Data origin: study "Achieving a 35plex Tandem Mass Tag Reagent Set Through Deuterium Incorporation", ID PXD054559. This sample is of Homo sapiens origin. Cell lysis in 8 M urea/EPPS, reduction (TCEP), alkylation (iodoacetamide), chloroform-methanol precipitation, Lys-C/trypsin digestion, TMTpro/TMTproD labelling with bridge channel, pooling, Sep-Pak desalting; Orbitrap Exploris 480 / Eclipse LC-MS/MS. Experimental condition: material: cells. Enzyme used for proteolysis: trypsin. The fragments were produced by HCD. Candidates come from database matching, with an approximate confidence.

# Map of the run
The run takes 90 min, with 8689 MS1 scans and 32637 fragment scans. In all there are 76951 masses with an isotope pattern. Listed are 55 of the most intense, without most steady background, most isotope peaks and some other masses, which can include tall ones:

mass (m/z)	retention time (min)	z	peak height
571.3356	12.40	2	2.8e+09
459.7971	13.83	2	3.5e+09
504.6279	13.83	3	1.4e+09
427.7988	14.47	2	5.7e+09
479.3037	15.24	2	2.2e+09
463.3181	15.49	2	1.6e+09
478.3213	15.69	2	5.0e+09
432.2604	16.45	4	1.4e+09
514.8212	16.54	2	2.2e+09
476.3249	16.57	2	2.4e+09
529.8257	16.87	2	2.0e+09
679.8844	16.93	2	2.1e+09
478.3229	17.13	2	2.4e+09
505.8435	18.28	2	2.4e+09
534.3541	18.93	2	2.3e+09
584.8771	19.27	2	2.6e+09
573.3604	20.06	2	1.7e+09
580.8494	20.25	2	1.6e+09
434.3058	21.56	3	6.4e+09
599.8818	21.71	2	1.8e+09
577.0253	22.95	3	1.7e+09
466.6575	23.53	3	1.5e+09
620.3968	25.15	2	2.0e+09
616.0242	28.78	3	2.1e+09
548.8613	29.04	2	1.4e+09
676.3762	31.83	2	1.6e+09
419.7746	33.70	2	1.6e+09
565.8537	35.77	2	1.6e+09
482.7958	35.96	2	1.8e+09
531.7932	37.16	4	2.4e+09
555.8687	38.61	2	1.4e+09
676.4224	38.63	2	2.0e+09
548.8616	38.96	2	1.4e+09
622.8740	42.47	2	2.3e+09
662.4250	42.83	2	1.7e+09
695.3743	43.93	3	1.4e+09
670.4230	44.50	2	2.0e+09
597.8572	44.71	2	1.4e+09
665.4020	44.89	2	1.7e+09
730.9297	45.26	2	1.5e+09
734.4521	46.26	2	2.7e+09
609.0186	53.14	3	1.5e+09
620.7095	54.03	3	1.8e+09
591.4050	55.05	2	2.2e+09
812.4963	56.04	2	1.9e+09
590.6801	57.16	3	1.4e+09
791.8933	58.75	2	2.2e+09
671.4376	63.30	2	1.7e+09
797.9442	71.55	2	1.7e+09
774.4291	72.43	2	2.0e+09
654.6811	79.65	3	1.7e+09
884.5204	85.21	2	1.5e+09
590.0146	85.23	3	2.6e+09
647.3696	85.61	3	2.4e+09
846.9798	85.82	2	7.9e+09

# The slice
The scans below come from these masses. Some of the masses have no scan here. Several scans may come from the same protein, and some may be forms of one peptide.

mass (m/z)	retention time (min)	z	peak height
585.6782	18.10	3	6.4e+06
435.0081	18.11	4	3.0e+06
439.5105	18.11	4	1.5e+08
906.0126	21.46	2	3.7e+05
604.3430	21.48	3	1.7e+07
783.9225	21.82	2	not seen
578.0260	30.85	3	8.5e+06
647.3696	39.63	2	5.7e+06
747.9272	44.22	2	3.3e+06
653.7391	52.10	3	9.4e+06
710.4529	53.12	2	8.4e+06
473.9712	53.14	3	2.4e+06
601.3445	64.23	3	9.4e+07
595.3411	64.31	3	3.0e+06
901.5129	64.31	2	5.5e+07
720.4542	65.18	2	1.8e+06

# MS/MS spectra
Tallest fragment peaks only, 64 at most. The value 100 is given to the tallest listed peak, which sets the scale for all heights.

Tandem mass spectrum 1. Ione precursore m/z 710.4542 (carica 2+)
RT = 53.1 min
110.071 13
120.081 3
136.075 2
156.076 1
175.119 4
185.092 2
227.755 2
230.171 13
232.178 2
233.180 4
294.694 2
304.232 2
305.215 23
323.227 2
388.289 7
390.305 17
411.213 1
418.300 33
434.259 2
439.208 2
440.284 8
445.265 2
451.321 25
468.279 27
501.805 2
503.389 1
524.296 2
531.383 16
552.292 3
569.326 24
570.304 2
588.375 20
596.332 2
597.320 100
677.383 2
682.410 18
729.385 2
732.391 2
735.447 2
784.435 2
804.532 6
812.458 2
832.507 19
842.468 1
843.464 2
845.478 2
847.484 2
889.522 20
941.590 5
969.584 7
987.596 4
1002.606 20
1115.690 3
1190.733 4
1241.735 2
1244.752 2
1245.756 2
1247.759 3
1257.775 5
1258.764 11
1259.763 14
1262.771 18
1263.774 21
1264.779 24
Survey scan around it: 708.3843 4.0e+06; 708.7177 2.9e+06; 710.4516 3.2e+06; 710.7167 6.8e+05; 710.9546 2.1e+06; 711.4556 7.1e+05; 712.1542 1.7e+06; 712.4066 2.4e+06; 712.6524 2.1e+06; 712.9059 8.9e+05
Suggested sequence: (+304.21)-ILGPFHK(+304.21)
Probability: 0.98
Source protein: Structural maintenance of chromosomes protein 4 (SMC4, Q9NTJ3)
Marked peaks:
m/z 451.321: y1 +K(+304.21)
m/z 588.375: y2 +H
m/z 735.447: y3 +F
m/z 832.507: y4 +P
m/z 889.522: y5 +G
m/z 445.265: y5^2
m/z 1002.606: y6 +L
m/z 501.805: y6^2
m/z 418.300: b1 +(+304.21)-I
m/z 531.383: b2 +L
m/z 969.584: b6
m/z 390.305: a1
m/z 503.389: a2
m/z 941.590: a6
m/z 439.208: internal GPFH
m/z 110.071: H immonium
m/z 120.081: F immonium
m/z 305.215: whole tag

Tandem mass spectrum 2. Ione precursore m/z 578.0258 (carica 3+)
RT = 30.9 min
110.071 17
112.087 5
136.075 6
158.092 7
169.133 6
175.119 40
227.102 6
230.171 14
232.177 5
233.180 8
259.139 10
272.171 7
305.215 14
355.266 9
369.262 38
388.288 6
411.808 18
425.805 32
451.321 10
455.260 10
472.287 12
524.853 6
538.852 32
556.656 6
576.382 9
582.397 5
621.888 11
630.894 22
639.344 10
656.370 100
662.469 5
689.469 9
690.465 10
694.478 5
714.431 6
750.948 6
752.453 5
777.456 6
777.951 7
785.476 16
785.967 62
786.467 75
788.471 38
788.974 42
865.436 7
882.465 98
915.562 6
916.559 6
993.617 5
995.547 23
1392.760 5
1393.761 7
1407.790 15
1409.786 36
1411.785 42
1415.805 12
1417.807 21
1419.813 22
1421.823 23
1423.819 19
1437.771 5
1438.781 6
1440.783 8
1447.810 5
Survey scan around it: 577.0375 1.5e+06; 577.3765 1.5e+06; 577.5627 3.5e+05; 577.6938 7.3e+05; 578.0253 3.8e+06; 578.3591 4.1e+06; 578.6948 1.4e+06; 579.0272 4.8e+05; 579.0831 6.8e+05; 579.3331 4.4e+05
Suggested sequence: (+304.21)-K(+304.21)IPEPSPVTR
Probability: 0.99
Source protein: Kinesin-like protein KIF21A (KIF21A, Q7Z4S6)
Marked peaks:
m/z 175.119: y1 +R
m/z 472.287: y4 +PVT
m/z 656.370: y6 +PS
m/z 882.465: y8 +PE
m/z 995.547: y9 +I
m/z 369.262: b1^2 +(+304.21)-K(+304.21)
m/z 425.805: b2^2 +I
m/z 538.852: b4^2 +PE
m/z 630.894: b6^2 +PS
m/z 158.092: y1-NH3
m/z 259.139: y2-NH3
m/z 455.260: y4-NH3
m/z 639.344: y6-NH3
m/z 865.436: y8-NH3
m/z 621.888: b6-H2O^2
m/z 112.087: R-NH3 immonium
m/z 305.215: whole tag

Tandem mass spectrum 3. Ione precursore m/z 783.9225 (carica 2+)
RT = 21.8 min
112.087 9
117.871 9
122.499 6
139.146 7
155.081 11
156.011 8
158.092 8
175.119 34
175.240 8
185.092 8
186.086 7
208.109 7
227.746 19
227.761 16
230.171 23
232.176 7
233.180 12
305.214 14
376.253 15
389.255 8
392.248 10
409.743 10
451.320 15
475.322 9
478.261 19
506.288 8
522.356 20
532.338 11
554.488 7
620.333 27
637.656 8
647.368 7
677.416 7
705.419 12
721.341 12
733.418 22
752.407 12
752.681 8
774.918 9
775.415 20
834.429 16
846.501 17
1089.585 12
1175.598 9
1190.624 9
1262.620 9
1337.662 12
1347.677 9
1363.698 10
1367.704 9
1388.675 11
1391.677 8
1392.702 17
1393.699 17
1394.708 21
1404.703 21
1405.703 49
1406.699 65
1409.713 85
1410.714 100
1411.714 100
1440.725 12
Suggested sequence: (+304.21)-SNNIINETTTR
Probability: 0.99
Source protein: Structural maintenance of chromosomes protein 4 (SMC4, Q9NTJ3)
Marked peaks:
m/z 175.119: y1 +R
m/z 478.261: y4 +TTT
m/z 721.341: y6 +NE
m/z 834.429: y7 +I
m/z 1175.598: y10 +NNI
m/z 392.248: b1 +(+304.21)-S
m/z 506.288: b2 +N
m/z 620.333: b3 +N
m/z 733.418: b4 +I
m/z 846.501: b5 +I
m/z 1089.585: b7 +NE
m/z 1190.624: b8 +T
m/z 158.092: y1-NH3
m/z 705.419: a4
m/z 774.918: precursor-H2O^2
m/z 775.415: precursor-NH3^2
m/z 112.087: R-NH3 immonium
m/z 305.214: whole tag

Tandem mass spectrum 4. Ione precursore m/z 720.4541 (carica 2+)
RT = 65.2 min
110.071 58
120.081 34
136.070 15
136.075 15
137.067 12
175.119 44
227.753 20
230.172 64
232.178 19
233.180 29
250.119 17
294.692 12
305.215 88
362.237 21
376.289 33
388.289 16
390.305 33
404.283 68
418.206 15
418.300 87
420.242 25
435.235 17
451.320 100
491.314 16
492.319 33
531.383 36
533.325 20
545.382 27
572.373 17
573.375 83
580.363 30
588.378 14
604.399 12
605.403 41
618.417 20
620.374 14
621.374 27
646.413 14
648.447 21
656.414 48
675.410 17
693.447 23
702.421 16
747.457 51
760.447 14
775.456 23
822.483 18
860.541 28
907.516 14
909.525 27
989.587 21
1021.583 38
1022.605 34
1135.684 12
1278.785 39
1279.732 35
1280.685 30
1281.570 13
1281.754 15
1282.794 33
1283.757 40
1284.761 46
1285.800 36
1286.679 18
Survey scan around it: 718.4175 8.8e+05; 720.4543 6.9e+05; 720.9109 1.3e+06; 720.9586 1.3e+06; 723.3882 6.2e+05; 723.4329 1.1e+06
Suggested sequence: (+304.21)-LLSEIEK(+304.21)
Probability: 0.80
Other possibilities: (+304.21)-ILSEIEK(+304.21) [0.20]
The I/L forms fit the peaks equally well.
Source protein: Beta-alanine-activating enzyme (AASDH, Q4L235) (or a close relative)
Marked peaks, taking the likeliest candidate:
m/z 451.320: y1 +K(+304.21)
m/z 580.363: y2 +E
m/z 693.447: y3 +I
m/z 822.483: y4 +E
m/z 909.525: y5 +S
m/z 1022.605: y6 +L
m/z 418.300: b1 +(+304.21)-L
m/z 531.383: b2 +L
m/z 618.417: b3 +S
m/z 747.457: b4 +E
m/z 860.541: b5 +I
m/z 989.587: b6 +E
m/z 390.305: a1
m/z 305.215: whole tag

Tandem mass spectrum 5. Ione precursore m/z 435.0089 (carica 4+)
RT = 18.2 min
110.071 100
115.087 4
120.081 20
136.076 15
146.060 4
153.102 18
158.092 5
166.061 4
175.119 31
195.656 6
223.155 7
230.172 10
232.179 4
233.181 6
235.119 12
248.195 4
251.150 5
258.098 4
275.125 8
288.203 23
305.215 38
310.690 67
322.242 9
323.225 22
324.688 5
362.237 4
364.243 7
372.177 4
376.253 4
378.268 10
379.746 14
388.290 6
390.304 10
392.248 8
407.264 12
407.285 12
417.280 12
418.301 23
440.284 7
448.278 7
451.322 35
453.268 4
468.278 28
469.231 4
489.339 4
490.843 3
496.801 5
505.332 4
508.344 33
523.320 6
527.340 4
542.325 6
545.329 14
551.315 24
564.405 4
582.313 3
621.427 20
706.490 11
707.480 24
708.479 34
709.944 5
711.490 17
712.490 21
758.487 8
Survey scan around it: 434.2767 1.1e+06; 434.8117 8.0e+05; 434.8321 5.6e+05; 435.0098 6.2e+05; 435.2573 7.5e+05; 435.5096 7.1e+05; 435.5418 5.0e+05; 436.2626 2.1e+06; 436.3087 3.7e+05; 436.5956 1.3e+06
Suggested sequence: (+304.21)-YT(-18.01)PPPHHIGK(+304.21)
Probability: 0.90
Source protein: NADH dehydrogenase [ubiquinone] iron-sulfur protein 5 (NDUFS5, O43920)
Marked peaks:
m/z 451.322: y1 +K(+304.21)
m/z 508.344: y2 +G
m/z 621.427: y3 +I
m/z 758.487: y4 +H
m/z 379.746: y4^2
m/z 448.278: y5^2 +H
m/z 496.801: y6^2 +P
m/z 545.329: y7^2 +P
m/z 468.278: b1 +(+304.21)-Y
m/z 551.315: b2 +T(-18.01)
m/z 440.284: a1
m/z 523.320: a2
m/z 372.177: internal PHH
m/z 469.231: internal PPHH
m/z 582.313: internal PPHHI
m/z 110.071: H immonium
m/z 136.076: Y immonium
m/z 305.215: whole tag

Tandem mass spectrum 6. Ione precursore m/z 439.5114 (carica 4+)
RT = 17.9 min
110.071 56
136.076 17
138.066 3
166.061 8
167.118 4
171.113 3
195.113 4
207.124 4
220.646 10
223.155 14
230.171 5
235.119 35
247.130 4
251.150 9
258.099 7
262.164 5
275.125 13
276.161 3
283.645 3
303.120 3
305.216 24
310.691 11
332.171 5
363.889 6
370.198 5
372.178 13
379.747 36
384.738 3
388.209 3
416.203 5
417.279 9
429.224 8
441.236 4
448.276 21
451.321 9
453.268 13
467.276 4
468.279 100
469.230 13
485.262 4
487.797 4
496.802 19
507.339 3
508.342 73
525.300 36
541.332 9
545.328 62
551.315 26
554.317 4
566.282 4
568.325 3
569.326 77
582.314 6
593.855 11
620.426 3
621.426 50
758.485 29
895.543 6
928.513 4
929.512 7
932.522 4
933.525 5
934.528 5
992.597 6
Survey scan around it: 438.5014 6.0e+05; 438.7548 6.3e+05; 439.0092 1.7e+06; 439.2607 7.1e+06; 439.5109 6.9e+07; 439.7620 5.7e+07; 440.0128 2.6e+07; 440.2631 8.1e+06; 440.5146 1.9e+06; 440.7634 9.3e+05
Against scan 5, this peptide measures about 18.01 Da heavier. Recurring here: that scan's y1, y2, y3, y4, y4^2, y5^2, y6^2 and y7^2. Shifted by that mass: scan 5's b2 to 569.326.
Suggested sequence: (+304.21)-YTPPPHHIGK(+304.21)
Probability: 0.99
Source protein: NADH dehydrogenase [ubiquinone] iron-sulfur protein 5 (NDUFS5, O43920)
Marked peaks:
m/z 451.321: y1 +K(+304.21)
m/z 508.342: y2 +G
m/z 621.426: y3 +I
m/z 758.485: y4 +H
m/z 379.747: y4^2
m/z 895.543: y5 +H
m/z 448.276: y5^2
m/z 992.597: y6 +P
m/z 496.802: y6^2
m/z 545.328: y7^2 +P
m/z 363.889: y7^3
m/z 593.855: y8^2 +P
m/z 468.279: b1 +(+304.21)-Y
m/z 569.326: b2 +T
m/z 551.315: b2-H2O
m/z 541.332: a2
m/z 167.118: internal PP-CO
m/z 171.113: internal IG
m/z 195.113: internal PP
m/z 207.124: internal PH-CO
m/z 223.155: internal HI-CO
m/z 235.119: internal PH
m/z 247.130: internal HH-CO
m/z 251.150: internal HI
m/z 275.125: internal HH
m/z 332.171: internal PPH
m/z 372.178: internal PHH
m/z 388.209: internal HHI
m/z 429.224: internal PPPH
m/z 469.230: internal PPHH
m/z 485.262: internal PHHI
m/z 566.282: internal PPPHH
m/z 582.314: internal PPHHI
m/z 110.071: H immonium
m/z 136.076: Y immonium
m/z 305.216: whole tag

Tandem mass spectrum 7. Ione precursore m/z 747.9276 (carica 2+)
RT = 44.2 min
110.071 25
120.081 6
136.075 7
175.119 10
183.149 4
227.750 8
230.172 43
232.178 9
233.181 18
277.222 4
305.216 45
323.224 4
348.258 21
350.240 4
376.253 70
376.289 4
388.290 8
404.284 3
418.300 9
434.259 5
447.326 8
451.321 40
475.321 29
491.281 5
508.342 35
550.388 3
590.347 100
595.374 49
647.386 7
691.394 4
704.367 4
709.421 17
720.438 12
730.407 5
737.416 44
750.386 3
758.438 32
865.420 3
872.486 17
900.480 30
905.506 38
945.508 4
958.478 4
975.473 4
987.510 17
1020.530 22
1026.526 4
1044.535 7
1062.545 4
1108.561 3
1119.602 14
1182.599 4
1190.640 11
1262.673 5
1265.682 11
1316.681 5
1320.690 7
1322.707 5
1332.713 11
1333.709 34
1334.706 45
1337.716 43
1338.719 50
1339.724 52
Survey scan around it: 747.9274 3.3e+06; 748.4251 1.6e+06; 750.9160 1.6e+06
Suggested sequence: (+304.21)-AVDFYSGK(+304.21)
Probability: 0.99
Source protein: Beta-alanine-activating enzyme (AASDH, Q4L235)
Marked peaks:
m/z 451.321: y1 +K(+304.21)
m/z 508.342: y2 +G
m/z 595.374: y3 +S
m/z 758.438: y4 +Y
m/z 905.506: y5 +F
m/z 1020.530: y6 +D
m/z 1119.602: y7 +V
m/z 376.253: b1 +(+304.21)-A
m/z 475.321: b2 +V
m/z 590.347: b3 +D
m/z 737.416: b4 +F
m/z 900.480: b5 +Y
m/z 987.510: b6 +S
m/z 1044.535: b7 +G
m/z 1026.526: b7-H2O
m/z 348.258: a1
m/z 447.326: a2
m/z 709.421: a4
m/z 872.486: a5
m/z 120.081: F immonium
m/z 136.075: Y immonium
m/z 305.216: whole tag

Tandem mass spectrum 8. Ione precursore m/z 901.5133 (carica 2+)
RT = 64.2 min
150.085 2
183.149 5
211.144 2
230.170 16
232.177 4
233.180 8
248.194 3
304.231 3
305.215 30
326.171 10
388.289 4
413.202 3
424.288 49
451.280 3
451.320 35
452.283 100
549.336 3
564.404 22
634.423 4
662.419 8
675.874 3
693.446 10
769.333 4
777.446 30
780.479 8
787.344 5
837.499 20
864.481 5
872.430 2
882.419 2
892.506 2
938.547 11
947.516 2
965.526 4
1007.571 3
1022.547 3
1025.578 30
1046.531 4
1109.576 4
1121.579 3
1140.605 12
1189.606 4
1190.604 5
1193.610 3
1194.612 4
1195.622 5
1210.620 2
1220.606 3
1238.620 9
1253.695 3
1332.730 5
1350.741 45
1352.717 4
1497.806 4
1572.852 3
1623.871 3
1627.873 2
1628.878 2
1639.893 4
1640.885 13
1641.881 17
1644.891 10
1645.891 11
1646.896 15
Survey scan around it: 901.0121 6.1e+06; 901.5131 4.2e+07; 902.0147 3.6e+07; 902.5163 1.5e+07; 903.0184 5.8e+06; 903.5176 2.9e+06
Suggested sequence: (+304.21)-FPLDSTGSELK(+304.21)
Probability: 0.99
Source protein: Ubiquitin domain-containing protein UBFD1 (UBFD1, O14562)
Marked peaks:
m/z 451.320: y1 +K(+304.21)
m/z 564.404: y2 +L
m/z 693.446: y3 +E
m/z 780.479: y4 +S
m/z 837.499: y5 +G
m/z 938.547: y6 +T
m/z 1025.578: y7 +S
m/z 1140.605: y8 +D
m/z 1253.695: y9 +L
m/z 1350.741: y10 +P
m/z 675.874: y10^2
m/z 452.283: b1 +(+304.21)-F
m/z 549.336: b2 +P
m/z 662.419: b3 +L
m/z 777.446: b4 +D
m/z 864.481: b5 +S
m/z 965.526: b6 +T
m/z 1022.547: b7 +G
m/z 1109.576: b8 +S
m/z 1238.620: b9 +E
m/z 1007.571: y7-H2O
m/z 1332.730: y10-H2O
m/z 947.516: b6-H2O
m/z 1220.606: b9-H2O
m/z 424.288: a1
m/z 634.423: a3
m/z 1210.620: a9
m/z 892.506: precursor-H2O^2
m/z 183.149: internal PL-CO
m/z 211.144: internal PL
m/z 326.171: internal PLD
m/z 413.202: internal PLDS
m/z 305.215: whole tag

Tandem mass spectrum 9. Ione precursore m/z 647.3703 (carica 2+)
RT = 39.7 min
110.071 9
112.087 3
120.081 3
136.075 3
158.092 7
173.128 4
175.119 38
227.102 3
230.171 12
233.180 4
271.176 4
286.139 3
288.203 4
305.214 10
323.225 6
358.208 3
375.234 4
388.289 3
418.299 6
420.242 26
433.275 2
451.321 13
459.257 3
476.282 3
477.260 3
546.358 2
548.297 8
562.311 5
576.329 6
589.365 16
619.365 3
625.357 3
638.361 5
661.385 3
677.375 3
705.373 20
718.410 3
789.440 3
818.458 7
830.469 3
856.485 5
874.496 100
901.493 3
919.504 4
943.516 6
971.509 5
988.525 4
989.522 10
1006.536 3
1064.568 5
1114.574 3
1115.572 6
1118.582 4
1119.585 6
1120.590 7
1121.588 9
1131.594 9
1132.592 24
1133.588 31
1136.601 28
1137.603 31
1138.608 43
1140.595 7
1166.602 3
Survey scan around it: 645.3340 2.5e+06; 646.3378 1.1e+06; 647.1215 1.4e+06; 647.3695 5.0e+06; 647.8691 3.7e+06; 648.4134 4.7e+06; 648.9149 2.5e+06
Suggested sequence: (+304.21)-N(+0.98)GVELTSLR
Probability: 0.99
Source protein: GRIP1-associated protein 1 (GRIPAP1, Q4V328)
Marked peaks:
m/z 175.119: y1 +R
m/z 288.203: y2 +L
m/z 375.234: y3 +S
m/z 476.282: y4 +T
m/z 589.365: y5 +L
m/z 718.410: y6 +E
m/z 874.496: y8 +GV
m/z 420.242: b1 +(+304.21)-N(+0.98)
m/z 477.260: b2 +G
m/z 576.329: b3 +V
m/z 705.373: b4 +E
m/z 818.458: b5 +L
m/z 919.504: b6 +T
m/z 1006.536: b7 +S
m/z 158.092: y1-NH3
m/z 271.176: y2-NH3
m/z 358.208: y3-NH3
m/z 856.485: y8-H2O
m/z 459.257: b2-H2O
m/z 901.493: b6-H2O
m/z 988.525: b7-H2O
m/z 677.375: a4
m/z 638.361: precursor-H2O^2
m/z 286.139: internal GVE
m/z 112.087: R-NH3 immonium
m/z 305.214: whole tag

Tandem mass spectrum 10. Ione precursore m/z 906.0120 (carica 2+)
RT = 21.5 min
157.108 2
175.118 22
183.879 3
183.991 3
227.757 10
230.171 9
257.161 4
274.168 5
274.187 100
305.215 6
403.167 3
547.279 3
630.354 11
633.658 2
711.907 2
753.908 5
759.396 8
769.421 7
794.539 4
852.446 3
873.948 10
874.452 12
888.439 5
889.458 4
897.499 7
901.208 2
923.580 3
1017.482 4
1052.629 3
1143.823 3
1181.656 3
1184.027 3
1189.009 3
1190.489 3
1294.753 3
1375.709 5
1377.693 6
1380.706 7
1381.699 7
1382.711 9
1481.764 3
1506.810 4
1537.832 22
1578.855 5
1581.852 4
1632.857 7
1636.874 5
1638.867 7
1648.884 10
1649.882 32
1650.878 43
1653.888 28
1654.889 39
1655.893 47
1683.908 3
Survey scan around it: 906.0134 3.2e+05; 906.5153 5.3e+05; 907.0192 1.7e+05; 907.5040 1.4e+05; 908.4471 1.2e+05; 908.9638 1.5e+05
Suggested sequence: (+304.21)-GK(+304.21)EEELQDVR
Probability: 0.99
Source protein: GRIP1-associated protein 1 (GRIPAP1, Q4V328)
Marked peaks:
m/z 175.118: y1 +R
m/z 274.187: y2 +V
m/z 630.354: y5 +LQD
m/z 759.396: y6 +E
m/z 888.439: y7 +E
m/z 1017.482: y8 +E
m/z 794.539: b2 +(+304.21)-GK(+304.21)
m/z 923.580: b3 +E
m/z 1052.629: b4 +E
m/z 1181.656: b5 +E
m/z 1294.753: b6 +L
m/z 711.907: b7^2 +Q
m/z 1537.832: b8 +D
m/z 769.421: b8^2
m/z 157.108: y1-H2O
m/z 257.161: y2-NH3
m/z 897.499: precursor-NH3^2
m/z 305.215: whole tag

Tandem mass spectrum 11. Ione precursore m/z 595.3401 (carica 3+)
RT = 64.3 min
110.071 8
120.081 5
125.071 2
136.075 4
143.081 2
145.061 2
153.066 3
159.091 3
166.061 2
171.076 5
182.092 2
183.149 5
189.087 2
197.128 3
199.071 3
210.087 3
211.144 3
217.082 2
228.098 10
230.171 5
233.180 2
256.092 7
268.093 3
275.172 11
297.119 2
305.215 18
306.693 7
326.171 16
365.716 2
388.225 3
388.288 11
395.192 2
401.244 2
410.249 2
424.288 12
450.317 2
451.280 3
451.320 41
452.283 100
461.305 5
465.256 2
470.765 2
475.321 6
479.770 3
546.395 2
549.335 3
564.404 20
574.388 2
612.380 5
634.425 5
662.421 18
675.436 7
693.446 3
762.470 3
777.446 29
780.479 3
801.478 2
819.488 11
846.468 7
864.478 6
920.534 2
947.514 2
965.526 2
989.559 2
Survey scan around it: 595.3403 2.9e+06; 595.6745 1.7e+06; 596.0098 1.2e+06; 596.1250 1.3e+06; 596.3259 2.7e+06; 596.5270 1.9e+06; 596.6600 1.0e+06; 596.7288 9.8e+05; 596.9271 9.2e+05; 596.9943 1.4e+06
Suggested sequence: no reliable match

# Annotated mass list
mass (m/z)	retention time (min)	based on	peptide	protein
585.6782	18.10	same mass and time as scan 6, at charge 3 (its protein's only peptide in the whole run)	(+304.21)-YTPPPHHIGK(+304.21)	NDUFS5 (rests on one peptide)
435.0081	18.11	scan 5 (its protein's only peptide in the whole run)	(+304.21)-YT(-18.01)PPPHHIGK(+304.21)	NDUFS5 (rests on one peptide)
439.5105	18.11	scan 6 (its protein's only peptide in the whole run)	(+304.21)-YTPPPHHIGK(+304.21)	NDUFS5 (rests on one peptide)
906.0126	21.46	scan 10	(+304.21)-GK(+304.21)EEELQDVR	GRIPAP1
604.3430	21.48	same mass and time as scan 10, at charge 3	(+304.21)-GK(+304.21)EEELQDVR	GRIPAP1
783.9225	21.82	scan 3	(+304.21)-SNNIINETTTR	SMC4
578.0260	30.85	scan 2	(+304.21)-K(+304.21)IPEPSPVTR	KIF21A
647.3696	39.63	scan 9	(+304.21)-N(+0.98)GVELTSLR	GRIPAP1
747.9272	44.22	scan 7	(+304.21)-AVDFYSGK(+304.21)	AASDH
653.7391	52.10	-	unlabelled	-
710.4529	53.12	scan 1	(+304.21)-ILGPFHK(+304.21)	SMC4
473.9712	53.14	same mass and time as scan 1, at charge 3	(+304.21)-ILGPFHK(+304.21)	SMC4
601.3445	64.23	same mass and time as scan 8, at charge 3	(+304.21)-FPLDSTGSELK(+304.21)	UBFD1
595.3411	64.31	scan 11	unlabelled	-
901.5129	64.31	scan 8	(+304.21)-FPLDSTGSELK(+304.21)	UBFD1
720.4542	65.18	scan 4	(+304.21)-LLSEIEK(+304.21) (I or L uncertain)	AASDH (or a close relative)

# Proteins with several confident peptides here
- Scans 1 and 3: 2 peptides of Structural maintenance of chromosomes protein 4 (SMC4, Q9NTJ3). These scans cover residues 100-106 and 435-445 of its 1288 residues.
- Scans 4 and 7: 2 peptides of Beta-alanine-activating enzyme (AASDH, Q4L235). These scans cover residues 595-601 and 796-803 of its 1098 residues. 1 of the peptides could also come from a close relative.
- Scans 9 and 10: 2 peptides of GRIP1-associated protein 1 (GRIPAP1, Q4V328). These scans cover residues 34-42 and 560-569 of its 841 residues.